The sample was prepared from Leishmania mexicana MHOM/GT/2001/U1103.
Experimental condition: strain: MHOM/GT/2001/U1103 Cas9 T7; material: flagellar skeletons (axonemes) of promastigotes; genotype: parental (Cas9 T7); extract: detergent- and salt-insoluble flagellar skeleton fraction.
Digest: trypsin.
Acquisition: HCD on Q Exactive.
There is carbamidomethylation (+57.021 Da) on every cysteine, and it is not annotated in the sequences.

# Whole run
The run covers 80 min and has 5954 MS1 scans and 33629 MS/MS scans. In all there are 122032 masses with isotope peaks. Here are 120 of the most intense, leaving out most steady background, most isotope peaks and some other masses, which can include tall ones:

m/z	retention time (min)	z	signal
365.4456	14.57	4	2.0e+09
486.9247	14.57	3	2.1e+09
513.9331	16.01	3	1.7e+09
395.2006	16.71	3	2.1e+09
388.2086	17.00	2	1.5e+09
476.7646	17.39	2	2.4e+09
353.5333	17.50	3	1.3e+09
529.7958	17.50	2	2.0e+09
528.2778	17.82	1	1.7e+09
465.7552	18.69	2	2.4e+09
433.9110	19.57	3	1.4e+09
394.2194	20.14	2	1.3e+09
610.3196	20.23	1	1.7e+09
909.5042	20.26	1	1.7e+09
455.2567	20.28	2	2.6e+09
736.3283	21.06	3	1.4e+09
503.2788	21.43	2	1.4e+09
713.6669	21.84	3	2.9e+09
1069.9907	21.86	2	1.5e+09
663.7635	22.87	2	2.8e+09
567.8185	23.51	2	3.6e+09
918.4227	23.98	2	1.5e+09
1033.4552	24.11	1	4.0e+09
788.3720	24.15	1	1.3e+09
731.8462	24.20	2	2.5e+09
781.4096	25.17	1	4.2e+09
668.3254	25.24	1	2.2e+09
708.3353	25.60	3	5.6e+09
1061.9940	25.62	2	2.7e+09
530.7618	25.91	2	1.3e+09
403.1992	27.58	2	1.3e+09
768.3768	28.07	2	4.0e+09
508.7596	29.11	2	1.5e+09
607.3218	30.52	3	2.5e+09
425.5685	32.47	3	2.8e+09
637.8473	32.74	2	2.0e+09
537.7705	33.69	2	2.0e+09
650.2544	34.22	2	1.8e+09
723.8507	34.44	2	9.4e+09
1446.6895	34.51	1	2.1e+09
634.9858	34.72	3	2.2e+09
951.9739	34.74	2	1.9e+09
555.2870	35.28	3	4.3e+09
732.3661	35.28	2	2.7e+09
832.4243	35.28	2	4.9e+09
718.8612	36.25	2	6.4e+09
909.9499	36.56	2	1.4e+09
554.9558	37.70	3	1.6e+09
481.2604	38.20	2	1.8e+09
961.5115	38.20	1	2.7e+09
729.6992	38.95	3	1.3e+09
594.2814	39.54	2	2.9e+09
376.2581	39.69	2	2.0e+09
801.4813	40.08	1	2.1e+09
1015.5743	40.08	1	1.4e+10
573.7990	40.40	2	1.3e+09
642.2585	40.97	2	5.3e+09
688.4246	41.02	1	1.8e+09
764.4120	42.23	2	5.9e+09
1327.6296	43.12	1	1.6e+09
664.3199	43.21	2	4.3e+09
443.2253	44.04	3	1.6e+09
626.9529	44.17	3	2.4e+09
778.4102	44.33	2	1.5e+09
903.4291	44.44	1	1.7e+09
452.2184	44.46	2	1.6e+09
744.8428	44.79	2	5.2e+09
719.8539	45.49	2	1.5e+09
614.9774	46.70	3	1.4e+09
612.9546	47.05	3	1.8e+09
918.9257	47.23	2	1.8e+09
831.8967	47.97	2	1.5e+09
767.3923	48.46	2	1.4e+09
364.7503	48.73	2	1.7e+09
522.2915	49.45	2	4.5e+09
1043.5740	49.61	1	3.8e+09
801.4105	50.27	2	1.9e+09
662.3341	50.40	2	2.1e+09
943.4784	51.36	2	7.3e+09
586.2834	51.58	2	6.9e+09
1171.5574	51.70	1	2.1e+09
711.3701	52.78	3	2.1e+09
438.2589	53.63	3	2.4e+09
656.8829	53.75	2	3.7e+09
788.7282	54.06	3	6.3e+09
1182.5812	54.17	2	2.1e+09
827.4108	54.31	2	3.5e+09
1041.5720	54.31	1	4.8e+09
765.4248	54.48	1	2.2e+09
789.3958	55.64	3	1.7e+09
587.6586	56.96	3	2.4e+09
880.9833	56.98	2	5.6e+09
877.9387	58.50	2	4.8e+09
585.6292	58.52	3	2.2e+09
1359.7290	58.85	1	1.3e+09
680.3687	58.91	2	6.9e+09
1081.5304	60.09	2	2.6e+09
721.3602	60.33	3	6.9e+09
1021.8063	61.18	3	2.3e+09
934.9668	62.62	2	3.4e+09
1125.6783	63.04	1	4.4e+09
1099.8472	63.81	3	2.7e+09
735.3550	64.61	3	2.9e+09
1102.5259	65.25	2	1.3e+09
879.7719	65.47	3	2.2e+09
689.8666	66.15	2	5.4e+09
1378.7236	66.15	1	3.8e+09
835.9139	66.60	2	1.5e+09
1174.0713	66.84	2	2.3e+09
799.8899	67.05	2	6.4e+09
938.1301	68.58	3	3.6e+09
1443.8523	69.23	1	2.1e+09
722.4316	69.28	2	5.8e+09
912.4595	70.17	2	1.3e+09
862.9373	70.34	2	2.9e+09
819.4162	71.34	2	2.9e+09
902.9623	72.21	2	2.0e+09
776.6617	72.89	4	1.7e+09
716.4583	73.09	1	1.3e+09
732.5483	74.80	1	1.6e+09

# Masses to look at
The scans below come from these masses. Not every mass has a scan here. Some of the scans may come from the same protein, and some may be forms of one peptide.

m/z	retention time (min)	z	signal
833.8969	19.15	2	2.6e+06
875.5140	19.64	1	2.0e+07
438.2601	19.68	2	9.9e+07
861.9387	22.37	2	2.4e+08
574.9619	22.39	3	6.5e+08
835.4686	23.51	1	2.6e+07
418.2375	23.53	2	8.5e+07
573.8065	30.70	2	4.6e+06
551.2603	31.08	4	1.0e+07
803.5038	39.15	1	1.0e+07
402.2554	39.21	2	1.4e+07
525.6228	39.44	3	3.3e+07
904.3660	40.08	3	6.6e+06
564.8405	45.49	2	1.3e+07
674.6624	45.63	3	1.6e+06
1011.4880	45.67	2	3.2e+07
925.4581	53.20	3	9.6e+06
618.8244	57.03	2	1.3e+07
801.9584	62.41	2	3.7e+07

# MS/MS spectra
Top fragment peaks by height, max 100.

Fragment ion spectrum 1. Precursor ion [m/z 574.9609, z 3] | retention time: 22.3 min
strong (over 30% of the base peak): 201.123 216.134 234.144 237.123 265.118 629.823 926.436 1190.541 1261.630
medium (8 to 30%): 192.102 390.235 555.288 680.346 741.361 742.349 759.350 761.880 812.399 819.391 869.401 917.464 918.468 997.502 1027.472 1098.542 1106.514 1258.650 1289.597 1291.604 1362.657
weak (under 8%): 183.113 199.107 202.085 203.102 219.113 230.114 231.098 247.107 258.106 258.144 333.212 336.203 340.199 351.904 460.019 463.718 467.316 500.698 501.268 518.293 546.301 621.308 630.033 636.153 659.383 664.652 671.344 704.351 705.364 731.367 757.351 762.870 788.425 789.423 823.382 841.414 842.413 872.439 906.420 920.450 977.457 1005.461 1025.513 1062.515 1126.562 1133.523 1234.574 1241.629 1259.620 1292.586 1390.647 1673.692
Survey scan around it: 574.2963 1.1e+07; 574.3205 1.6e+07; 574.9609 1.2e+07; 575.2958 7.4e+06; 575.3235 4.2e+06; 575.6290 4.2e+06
Candidates:
- VTYTPVRSDGEQGVSK - 99%
Peak identities: 183.113 [b2-H2O]; 201.123 [b2]; 216.134 [y2-H2O]; 234.144 [y2]; 333.212 [y3]; 390.235 [y4]; 501.268 [y5-NH3]; 518.293 [y5]; 555.288 [int. PVRSD]; 621.308 [y12-NH3²⁺]; 629.823 [y12²⁺]; 671.344 [y13-H2O²⁺]; 680.346 [y13²⁺]; 704.351 [y7]; 761.880 [y14²⁺]; 812.399 [y15²⁺]; 819.391 [y8]; 906.420 [y9]; 1062.515 [y10]; 1241.629 [y12-NH3]; 1258.650 [y12]; 1362.657 [a13]; 1390.647 [b13]
Looks chimeric with: TQEEINSAVR (2+, m/z 573.79): 230.114 [b2]; 546.301 [y5]; 659.383 [y6]; 788.425 [y7]; 917.464 [y8]

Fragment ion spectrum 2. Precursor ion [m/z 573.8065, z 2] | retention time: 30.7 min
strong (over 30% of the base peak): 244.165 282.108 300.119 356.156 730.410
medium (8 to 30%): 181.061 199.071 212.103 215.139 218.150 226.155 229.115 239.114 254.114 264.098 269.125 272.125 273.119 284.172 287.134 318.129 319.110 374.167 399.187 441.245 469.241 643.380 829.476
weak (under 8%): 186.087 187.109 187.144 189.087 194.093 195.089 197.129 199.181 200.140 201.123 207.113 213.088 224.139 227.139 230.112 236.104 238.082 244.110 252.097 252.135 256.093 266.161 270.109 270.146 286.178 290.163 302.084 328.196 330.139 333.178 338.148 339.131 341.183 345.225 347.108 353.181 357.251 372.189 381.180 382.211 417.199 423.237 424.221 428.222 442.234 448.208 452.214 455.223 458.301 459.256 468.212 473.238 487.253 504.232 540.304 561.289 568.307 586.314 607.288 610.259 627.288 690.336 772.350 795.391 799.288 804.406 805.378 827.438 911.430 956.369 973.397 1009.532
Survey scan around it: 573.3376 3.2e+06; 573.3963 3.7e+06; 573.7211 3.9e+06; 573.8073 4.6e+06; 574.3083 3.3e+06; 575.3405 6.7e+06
Candidates:
- (ac)-SSTVSGQTIPK - 99%
Peak identities: 189.087 [a2]; 199.071 [b2-H2O]; 226.155 [y2-H2O]; 227.139 [y2-NH3]; 244.165 [y2]; 269.125 [int. GQT-H2O]; 273.119 [int. SGQ]; 287.134 [int. GQT]; 300.119 [b3-H2O]; 318.129 [b3]; 357.251 [y3]; 372.189 [int. VSGQ]; 374.167 [int. SGQT]; 399.187 [b4-H2O]; 417.199 [b4]; 458.301 [y4]; 504.232 [b5]; 643.380 [y6]; 730.410 [y7]; 772.350 [b8-H2O]; 829.476 [y8]

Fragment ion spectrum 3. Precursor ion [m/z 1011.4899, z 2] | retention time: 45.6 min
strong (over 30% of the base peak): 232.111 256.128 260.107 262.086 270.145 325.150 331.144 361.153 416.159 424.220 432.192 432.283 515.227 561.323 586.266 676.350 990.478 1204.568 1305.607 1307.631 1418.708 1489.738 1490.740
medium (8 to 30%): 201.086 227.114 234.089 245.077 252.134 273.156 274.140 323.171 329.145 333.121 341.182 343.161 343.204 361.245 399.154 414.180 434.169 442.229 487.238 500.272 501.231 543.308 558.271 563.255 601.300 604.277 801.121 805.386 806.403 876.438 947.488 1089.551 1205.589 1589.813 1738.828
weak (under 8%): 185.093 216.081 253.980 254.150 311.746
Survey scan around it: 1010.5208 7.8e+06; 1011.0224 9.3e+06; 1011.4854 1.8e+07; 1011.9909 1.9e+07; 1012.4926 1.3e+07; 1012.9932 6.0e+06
Candidates:
- TATCVAITDVNAEDEATLK - 99%
Peak identities: 201.086 [int. AE]; 232.111 [int. CV-CO]; 234.089 [int. TC-CO]; 245.077 [int. ED]; 256.128 [b3-H2O]; 260.107 [int. CV]; 262.086 [int. TC]; 274.140 [b3]; 329.145 [int. DVN]; 331.144 [int. CVA]; 333.121 [int. ATC]; 361.153 [int. TCV]; 361.245 [y3]; 416.159 [b4-H2O]; 432.192 [int. ATCV]; 432.283 [y4]; 434.169 [b4]; 515.227 [b5-H2O]; 543.308 [y5-H2O]; 561.323 [y5]; 586.266 [b6-H2O]; 604.277 [b6]; 676.350 [y6]; 805.386 [y7]; 876.438 [y8]; 990.478 [y9]; 1089.551 [y10]; 1204.568 [y11]; 1305.607 [y12]; 1418.708 [y13]; 1489.738 [y14]; 1490.740 [y14+i]

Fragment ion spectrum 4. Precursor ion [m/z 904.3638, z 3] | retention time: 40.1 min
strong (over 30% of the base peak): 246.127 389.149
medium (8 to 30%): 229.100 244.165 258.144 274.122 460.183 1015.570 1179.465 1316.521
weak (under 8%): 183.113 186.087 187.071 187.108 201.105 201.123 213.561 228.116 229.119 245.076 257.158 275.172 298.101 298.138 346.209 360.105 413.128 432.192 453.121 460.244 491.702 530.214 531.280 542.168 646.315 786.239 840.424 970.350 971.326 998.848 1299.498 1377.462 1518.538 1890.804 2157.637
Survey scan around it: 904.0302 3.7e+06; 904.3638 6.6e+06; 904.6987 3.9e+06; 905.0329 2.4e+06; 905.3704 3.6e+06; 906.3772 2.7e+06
Candidates:
- CLDAVEDDEYAIHCDEEDANAQK at M+1 - 90%
Peak identities: 186.087 [int. AN]; 187.071 [int. DA]; 201.123 [int. LD-CO]; 229.119 [int. LD]; 245.076 [int. ED]; 246.127 [a2]; 258.144 [y2-NH3]; 274.122 [b2]; 275.172 [y2]; 346.209 [y3]; 360.105 [int. EDD]; 389.149 [b3]; 432.192 [a4]; 460.183 [b4]; 460.244 [y4]; 531.280 [y5]; 542.168 [int. HCDE]; 646.315 [y6]; 1179.465 [y10]; 1299.498 [y11-NH3]; 1316.521 [y11]

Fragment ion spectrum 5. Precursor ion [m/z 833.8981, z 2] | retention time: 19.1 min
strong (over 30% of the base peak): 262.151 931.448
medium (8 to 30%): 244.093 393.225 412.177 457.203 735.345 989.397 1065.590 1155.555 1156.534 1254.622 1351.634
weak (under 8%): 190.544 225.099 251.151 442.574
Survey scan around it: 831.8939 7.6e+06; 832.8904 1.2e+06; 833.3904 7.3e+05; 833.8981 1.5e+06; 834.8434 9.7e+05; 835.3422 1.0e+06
Candidates:
- N(deam)GAAPVSHPSTTAPDSR at M+1 - 80%
- other - 20%
Peak identities: 225.099 [int. SH]; 244.093 [b3]; 262.151 [y2]; 412.177 [b5]; 457.203 [y4-NH3]; 735.345 [b8]; 931.448 [y9]; 1155.555 [y11]; 1254.622 [y12]; 1351.634 [y13]

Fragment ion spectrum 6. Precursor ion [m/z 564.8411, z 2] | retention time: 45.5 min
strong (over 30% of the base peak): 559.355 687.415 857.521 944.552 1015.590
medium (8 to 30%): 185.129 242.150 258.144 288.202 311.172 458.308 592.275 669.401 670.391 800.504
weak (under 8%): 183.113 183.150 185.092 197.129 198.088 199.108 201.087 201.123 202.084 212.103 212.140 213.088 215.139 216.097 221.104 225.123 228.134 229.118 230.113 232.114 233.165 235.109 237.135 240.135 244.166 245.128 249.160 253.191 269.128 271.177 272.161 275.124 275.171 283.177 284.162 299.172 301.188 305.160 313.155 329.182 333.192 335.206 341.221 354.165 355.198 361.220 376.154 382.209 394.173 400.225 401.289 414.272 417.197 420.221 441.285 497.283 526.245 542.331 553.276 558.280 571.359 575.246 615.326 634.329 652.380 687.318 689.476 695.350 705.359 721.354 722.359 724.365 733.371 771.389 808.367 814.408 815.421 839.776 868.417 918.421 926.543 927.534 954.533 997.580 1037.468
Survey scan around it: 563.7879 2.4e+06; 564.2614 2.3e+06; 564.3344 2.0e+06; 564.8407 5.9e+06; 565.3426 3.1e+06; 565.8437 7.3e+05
Candidates:
- LASGIQTGLLR - 99%
Peak identities: 185.129 [b2]; 198.088 [int. ASG-H2O]; 212.103 [int. QT-H2O]; 216.097 [int. ASG]; 230.113 [int. QT]; 240.135 [int. SGI-H2O]; 242.150 [int. IQ]; 244.166 [a3]; 258.144 [int. SGI]; 271.177 [y2-NH3]; 272.161 [b3]; 288.202 [y2]; 299.172 [int. GIQ]; 301.188 [a4]; 311.172 [b4-H2O]; 329.182 [b4]; 335.206 [y6-H2O²⁺]; 401.289 [y3]; 441.285 [y4-NH3]; 458.308 [y4]; 542.331 [y5-NH3]; 559.355 [y5]; 669.401 [y6-H2O]; 670.391 [y6-NH3]; 687.415 [y6]; 800.504 [y7]; 857.521 [y8]; 926.543 [y9-H2O]; 927.534 [y9-NH3]; 944.552 [y9]; 997.580 [y10-H2O]; 1015.590 [y10]

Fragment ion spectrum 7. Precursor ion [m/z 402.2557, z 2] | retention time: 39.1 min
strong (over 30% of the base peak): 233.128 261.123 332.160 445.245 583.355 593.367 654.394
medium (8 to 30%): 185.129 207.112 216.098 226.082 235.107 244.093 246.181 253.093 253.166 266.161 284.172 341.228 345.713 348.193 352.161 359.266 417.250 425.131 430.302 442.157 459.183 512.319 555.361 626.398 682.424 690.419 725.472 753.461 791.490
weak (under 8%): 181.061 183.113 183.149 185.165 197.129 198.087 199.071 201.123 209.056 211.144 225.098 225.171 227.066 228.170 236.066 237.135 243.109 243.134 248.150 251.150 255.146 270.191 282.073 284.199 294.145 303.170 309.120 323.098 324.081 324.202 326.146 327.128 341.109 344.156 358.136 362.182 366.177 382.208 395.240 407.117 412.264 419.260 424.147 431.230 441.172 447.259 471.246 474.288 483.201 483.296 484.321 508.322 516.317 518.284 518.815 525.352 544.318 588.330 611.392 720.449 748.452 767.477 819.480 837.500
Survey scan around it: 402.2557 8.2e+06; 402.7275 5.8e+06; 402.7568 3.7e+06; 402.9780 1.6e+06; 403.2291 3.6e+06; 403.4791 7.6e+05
Candidates:
- IPYAIVK - 99%
Peak identities: 183.149 [a2]; 211.144 [b2]; 228.170 [y2-H2O]; 246.181 [y2]; 345.713 [y6²⁺]; 359.266 [y3]; 417.250 [a4]; 430.302 [y4]; 445.245 [b4]; 593.367 [y5]; 690.419 [y6]

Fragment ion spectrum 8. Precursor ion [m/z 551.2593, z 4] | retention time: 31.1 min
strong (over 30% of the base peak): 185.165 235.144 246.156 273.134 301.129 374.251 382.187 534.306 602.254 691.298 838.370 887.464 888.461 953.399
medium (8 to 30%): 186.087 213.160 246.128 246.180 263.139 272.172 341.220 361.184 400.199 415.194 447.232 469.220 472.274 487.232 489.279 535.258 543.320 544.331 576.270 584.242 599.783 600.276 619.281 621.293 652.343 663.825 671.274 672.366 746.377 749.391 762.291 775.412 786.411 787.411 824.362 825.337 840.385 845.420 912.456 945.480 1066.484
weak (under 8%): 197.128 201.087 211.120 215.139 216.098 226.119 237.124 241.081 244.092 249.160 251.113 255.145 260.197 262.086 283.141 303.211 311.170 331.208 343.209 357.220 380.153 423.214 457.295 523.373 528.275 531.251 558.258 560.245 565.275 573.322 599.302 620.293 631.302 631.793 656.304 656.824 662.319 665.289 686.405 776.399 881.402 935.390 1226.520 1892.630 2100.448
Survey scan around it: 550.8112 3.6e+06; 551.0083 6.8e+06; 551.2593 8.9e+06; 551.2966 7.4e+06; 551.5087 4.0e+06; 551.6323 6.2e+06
Candidates:
- HYVSDCLEERYPYDARK at M+1 - 99%
Peak identities: 273.134 [a2]; 301.129 [b2]; 303.211 [y2]; 357.220 [y3-NH3]; 374.251 [y3]; 382.187 [b3-H2O]; 400.199 [b3]; 415.194 [int. EER]; 469.220 [b4-H2O]; 487.232 [b4]; 489.279 [y4]; 528.275 [int. LEER]; 584.242 [b5-H2O]; 599.302 [y9²⁺]; 602.254 [b5]; 652.343 [y5]; 663.825 [y10²⁺]; 749.391 [y6]; 762.291 [b6]; 912.456 [y7]

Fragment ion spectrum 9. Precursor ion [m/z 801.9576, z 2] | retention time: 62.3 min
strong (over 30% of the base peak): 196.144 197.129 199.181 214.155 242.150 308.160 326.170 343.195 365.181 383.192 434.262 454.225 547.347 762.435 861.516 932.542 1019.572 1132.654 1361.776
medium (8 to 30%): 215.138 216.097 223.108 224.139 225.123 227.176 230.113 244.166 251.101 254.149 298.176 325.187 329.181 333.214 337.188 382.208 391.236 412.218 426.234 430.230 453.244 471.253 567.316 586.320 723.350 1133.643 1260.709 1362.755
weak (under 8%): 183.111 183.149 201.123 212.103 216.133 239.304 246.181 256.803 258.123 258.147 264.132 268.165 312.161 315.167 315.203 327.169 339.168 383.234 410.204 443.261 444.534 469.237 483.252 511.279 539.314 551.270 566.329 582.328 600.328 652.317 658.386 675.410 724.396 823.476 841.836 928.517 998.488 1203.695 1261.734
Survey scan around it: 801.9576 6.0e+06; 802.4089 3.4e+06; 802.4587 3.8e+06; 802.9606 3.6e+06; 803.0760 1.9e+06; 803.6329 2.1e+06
Candidates:
- QLTGALSAVSQLTSVK - 99%
Peak identities: 183.111 [int. LS-H2O]; 197.129 [int. LT-H2O]; 201.123 [int. LS]; 212.103 [int. TGA-H2O]; 214.155 [a2]; 215.138 [int. LT]; 216.097 [int. SQ]; 224.139 [b2-H2O]; 225.123 [b2-NH3]; 230.113 [int. TGA]; 242.150 [b2]; 246.181 [y2]; 258.147 [int. SAV]; 315.167 [int. VSQ]; 315.203 [a3]; 325.187 [b3-H2O]; 326.170 [b3-NH3]; 329.181 [int. SQL]; 333.214 [y3]; 343.195 [b3]; 382.208 [b4-H2O]; 383.192 [b4-NH3]; 430.230 [int. SQLT]; 434.262 [y4]; 443.261 [a5]; 453.244 [b5-H2O]; 454.225 [b5-NH3]; 471.253 [b5]; 547.347 [y5]; 566.329 [b6-H2O]; 567.316 [b6-NH3]; 658.386 [y6-NH3]; 675.410 [y6]; 724.396 [b8-H2O]; 762.435 [y7]; 823.476 [b9-H2O]; 861.516 [y8]; 928.517 [b10]; 932.542 [y9]; 1019.572 [y10]; 1132.654 [y11]; 1203.695 [y12]; 1260.709 [y13]; 1361.776 [y14]

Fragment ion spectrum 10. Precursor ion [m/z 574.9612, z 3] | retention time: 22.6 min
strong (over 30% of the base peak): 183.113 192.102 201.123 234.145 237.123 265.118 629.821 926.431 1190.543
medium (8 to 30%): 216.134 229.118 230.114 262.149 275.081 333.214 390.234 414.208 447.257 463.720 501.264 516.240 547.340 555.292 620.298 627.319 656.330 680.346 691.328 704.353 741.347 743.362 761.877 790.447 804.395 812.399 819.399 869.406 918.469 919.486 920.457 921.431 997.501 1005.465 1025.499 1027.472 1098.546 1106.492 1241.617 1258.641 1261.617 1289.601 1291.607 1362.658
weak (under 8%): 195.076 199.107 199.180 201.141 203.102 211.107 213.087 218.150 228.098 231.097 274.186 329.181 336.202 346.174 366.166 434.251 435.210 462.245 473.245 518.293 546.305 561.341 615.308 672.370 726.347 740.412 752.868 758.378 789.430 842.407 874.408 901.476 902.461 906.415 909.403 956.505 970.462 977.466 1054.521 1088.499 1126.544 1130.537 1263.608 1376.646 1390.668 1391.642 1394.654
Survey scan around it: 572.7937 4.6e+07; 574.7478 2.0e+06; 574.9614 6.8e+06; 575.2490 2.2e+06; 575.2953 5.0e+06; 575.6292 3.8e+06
The same precursor as scan 1 and at about the same time. Recurring here: scan 1's y5, y7, y9, y12, y12²⁺, y13²⁺, y14²⁺ and y15²⁺.
Candidates:
- VTYTPVRSDGEQGVSK - 99%
Peak identities: 183.113 [b2-H2O]; 201.123 [b2]; 216.134 [y2-H2O]; 234.145 [y2]; 333.214 [y3]; 346.174 [b3-H2O]; 366.166 [int. TYT]; 390.234 [y4]; 501.264 [y5-NH3]; 518.293 [y5]; 629.821 [y12²⁺]; 680.346 [y13²⁺]; 704.353 [y7]; 752.868 [y14-H2O²⁺]; 761.877 [y14²⁺]; 812.399 [y15²⁺]; 906.415 [y9]; 1241.617 [y12-NH3]; 1258.641 [y12]; 1362.658 [a13]; 1390.668 [b13]

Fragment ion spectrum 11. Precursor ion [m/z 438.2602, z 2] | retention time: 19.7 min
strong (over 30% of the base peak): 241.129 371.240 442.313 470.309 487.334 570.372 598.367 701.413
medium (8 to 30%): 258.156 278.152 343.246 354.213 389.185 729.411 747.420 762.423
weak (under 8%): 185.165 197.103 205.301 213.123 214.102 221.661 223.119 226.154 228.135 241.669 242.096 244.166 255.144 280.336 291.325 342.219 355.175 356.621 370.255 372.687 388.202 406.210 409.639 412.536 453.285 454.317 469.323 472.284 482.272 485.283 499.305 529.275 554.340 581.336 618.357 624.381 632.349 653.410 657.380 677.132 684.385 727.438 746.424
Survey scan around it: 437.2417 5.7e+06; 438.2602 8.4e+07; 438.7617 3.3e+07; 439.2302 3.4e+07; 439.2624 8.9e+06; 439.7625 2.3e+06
Candidates:
- TRLVQMK - 99%
Peak identities: 228.135 [int. VQ]; 241.129 [b2-NH3]; 258.156 [b2]; 278.152 [y2]; 343.246 [a3]; 354.213 [b3-NH3]; 371.240 [b3]; 388.202 [y3-H2O]; 389.185 [y3-NH3]; 406.210 [y3]; 442.313 [a4]; 453.285 [b4-NH3]; 470.309 [b4]; 570.372 [a5]; 581.336 [b5-NH3]; 598.367 [b5]; 618.357 [y5]; 701.413 [a6]; 729.411 [b6]

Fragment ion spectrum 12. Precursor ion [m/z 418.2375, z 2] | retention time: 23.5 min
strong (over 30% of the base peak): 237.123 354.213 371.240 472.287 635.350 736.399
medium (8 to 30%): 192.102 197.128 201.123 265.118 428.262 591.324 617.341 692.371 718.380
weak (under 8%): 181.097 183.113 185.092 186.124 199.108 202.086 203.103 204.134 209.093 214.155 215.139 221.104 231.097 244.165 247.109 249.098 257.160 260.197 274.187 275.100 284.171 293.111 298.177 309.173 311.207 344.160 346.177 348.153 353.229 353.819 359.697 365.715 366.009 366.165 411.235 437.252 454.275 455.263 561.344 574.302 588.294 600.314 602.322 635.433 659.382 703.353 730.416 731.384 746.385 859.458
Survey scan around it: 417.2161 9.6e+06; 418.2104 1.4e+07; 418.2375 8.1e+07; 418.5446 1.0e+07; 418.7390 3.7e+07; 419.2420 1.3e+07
Candidates:
- VTYTPVR - 99%
Peak identities: 181.097 [int. TP-H2O]; 183.113 [b2-H2O]; 197.128 [int. PV]; 199.108 [int. TP]; 201.123 [b2]; 237.123 [int. TY-CO]; 247.109 [int. TY-H2O]; 257.160 [y2-NH3]; 265.118 [int. TY]; 274.187 [y2]; 298.177 [int. TPV]; 309.173 [y5-H2O²⁺]; 346.177 [b3-H2O]; 348.153 [int. TYT-H2O]; 353.229 [y3-H2O]; 354.213 [y3-NH3]; 359.697 [y6-H2O²⁺]; 366.165 [int. TYT]; 371.240 [y3]; 454.275 [y4-H2O]; 455.263 [y4-NH3]; 472.287 [y4]; 617.341 [y5-H2O]; 635.350 [y5]; 736.399 [y6]

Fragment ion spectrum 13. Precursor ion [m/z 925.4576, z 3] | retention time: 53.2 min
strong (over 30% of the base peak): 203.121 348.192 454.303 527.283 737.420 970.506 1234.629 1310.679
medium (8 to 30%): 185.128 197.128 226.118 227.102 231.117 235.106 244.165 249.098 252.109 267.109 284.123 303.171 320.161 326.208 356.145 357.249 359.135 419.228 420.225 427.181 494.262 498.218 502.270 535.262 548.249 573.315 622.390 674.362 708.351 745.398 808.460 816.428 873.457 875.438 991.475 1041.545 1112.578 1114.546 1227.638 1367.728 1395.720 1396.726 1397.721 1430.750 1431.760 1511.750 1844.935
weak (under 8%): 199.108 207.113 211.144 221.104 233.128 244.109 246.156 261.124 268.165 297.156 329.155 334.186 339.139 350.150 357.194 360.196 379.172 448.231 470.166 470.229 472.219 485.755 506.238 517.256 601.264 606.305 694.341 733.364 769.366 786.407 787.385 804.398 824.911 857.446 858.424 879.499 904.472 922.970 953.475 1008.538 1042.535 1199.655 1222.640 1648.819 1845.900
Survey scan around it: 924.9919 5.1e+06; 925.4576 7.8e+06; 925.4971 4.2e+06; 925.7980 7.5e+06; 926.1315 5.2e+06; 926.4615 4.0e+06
Candidates:
- MVEDGWLVPVHNSPTAAPGAATAANAAR - 99%
Peak identities: 203.121 [a2]; 226.118 [int. APG]; 231.117 [b2]; 246.156 [y2]; 297.156 [int. AAPG]; 334.186 [int. PVH]; 339.139 [int. HNS]; 357.194 [int. GWL]; 359.135 [int. DGW]; 448.231 [int. PVHN]; 472.219 [int. DGWL]; 485.755 [y11²⁺]; 502.270 [y5]; 535.262 [int. PVHNS]; 573.315 [y6]; 674.362 [y7]; 745.398 [y8]; 816.428 [y9]; 824.911 [y18²⁺]; 858.424 [b16-H2O²⁺]; 873.457 [y10]; 922.970 [y20²⁺]; 953.475 [y11-NH3]; 970.506 [y11]; 1041.545 [y12]; 1112.578 [y13]; 1310.679 [y15]; 1397.721 [y16]; 1511.750 [y17]; 1648.819 [y18]; 1844.935 [y20]
Looks chimeric with: AIYAPVPEEAAPLPGEPK (2+, m/z 925.00): 185.128 [b2]; 244.165 [y2]; 348.192 [b3]; 419.228 [b4]; 527.283 [y5]; 737.420 [y7]; 808.460 [y8]; 1008.538 [y10]; 1234.629 [y12]; 1430.750 [y14]

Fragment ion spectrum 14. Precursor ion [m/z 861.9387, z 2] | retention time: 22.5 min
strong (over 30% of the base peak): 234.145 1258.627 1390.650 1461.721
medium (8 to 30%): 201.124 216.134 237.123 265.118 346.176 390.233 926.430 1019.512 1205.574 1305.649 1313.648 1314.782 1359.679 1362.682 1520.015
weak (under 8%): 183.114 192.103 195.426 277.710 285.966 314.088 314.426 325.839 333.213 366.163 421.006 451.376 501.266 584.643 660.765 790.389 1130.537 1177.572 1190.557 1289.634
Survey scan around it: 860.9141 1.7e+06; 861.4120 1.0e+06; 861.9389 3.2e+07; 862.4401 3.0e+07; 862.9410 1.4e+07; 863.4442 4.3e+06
The same neutral mass as scan 10, in a different charge state and at about the same time. Shared peaks include scan 10's b2, b13, y2, y3, y4 and y12.
Candidates:
- VTYTPVRSDGEQGVSK - 99%
Peak identities: 183.114 [b2-H2O]; 201.124 [b2]; 216.134 [y2-H2O]; 234.145 [y2]; 237.123 [int. TY-CO]; 265.118 [int. TY]; 333.213 [y3]; 346.176 [b3-H2O]; 366.163 [int. TYT]; 390.233 [y4]; 501.266 [y5-NH3]; 1019.512 [b9]; 1177.572 [a11]; 1205.574 [b11]; 1258.627 [y12]; 1359.679 [y13]; 1390.650 [b13]

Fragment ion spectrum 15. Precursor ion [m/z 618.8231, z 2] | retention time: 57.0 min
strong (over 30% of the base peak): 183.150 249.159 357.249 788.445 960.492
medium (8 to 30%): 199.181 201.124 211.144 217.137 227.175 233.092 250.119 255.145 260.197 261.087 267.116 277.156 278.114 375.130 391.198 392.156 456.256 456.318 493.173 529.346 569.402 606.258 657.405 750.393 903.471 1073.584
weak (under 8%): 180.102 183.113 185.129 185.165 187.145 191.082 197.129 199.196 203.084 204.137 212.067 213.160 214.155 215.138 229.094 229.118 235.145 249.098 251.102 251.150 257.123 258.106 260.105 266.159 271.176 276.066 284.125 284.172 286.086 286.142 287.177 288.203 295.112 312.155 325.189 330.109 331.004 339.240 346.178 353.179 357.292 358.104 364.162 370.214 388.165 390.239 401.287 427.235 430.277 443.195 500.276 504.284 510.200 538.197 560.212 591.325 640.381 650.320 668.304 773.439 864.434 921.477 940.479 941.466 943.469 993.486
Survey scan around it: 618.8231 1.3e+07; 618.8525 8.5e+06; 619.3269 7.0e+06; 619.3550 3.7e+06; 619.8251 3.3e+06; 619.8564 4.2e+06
Candidates:
- YLGDMQQLLR - 99%
Peak identities: 249.159 [a2]; 271.176 [y2-NH3]; 277.156 [b2]; 286.142 [int. LGD]; 288.203 [y2]; 375.130 [int. DMQ]; 388.165 [int. MQQ]; 401.287 [y3]; 529.346 [y4]; 640.381 [y5-NH3]; 657.405 [y5]; 788.445 [y6]; 903.471 [y7]; 943.469 [y8-NH3]; 960.492 [y8]; 1073.584 [y9]
Looks chimeric with: YNNYILVPIK (2+, m/z 618.85): 260.197 [y2]; 278.114 [b2]; 357.249 [y3]; 392.156 [b3]; 456.318 [y4]; 569.402 [y5]; 668.304 [b5]

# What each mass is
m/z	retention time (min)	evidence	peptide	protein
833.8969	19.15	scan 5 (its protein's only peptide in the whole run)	N(deam)GAAPVSHPSTTAPDSR at M+1 (uncertain)	Uncharacterized protein (E9AXD2), if the peptide is right (rests on one peptide)
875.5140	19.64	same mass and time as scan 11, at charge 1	TRLVQMK	Uncharacterized protein (E9B384)
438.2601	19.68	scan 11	TRLVQMK	Uncharacterized protein (E9B384)
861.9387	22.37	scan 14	VTYTPVRSDGEQGVSK	Uncharacterized protein (E9B384)
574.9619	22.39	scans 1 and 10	VTYTPVRSDGEQGVSK	Uncharacterized protein (E9B384)
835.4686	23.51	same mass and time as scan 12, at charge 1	VTYTPVR	Uncharacterized protein (E9B384)
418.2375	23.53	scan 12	VTYTPVR	Uncharacterized protein (E9B384)
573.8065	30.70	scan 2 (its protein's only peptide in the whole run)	(ac)-SSTVSGQTIPK	Mitochondrial pyruvate carrier (E9APZ4) (rests on one peptide)
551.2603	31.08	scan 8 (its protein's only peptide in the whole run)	HYVSDCLEERYPYDARK at M+1	Vacuolar protein 8 (E9ALG0) (rests on one peptide)
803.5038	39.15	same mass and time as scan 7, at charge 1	IPYAIVK	60S ribosomal protein L7a (E9AL63)
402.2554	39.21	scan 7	IPYAIVK	60S ribosomal protein L7a (E9AL63)
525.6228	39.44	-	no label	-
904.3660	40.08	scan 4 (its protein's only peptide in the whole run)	CLDAVEDDEYAIHCDEEDANAQK at M+1	Uncharacterized protein (E9AXD2) (rests on one peptide)
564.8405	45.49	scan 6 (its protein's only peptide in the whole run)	LASGIQTGLLR	Uncharacterized protein (E9AXD2) (rests on one peptide)
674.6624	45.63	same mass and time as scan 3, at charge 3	TATCVAITDVNAEDEATLK	60S ribosomal protein L7a (E9AL63)
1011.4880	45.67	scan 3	TATCVAITDVNAEDEATLK	60S ribosomal protein L7a (E9AL63)
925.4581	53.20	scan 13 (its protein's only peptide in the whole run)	MVEDGWLVPVHNSPTAAPGAATAANAAR	DNA-directed RNA polymerase III subunit RPC3 (E9AZG1) (rests on one peptide)
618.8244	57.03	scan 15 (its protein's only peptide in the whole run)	YLGDMQQLLR	DUF5745 domain-containing protein (E9AVD2) (rests on one peptide)
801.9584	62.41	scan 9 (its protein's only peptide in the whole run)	QLTGALSAVSQLTSVK	Vacuolar protein 8 (E9ALG0) (rests on one peptide)

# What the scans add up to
- Scans 1, 10, 11, 12 and 14: 3 peptides of Uncharacterized protein (LMXM_31_3010, E9B384). These scans cover residues 805-827 of its 880 residues.
- Scans 3 and 7: 2 peptides of 60S ribosomal protein L7a (LMXM_07_0510, E9AL63). These scans cover residues 211-217 and 230-248 of its 299 residues.
- Scans 4 and 6: 2 peptides of Uncharacterized protein (LMXM_25_0550, E9AXD2). These scans cover residues 334-344 and 496-518 of its 675 residues. Scan 5 may belong here too.
- Scans 8 and 9: 2 peptides of Vacuolar protein 8 (LMXM_08_29_2640, E9ALG0). These scans cover residues 10-26 and 319-334 of its 441 residues.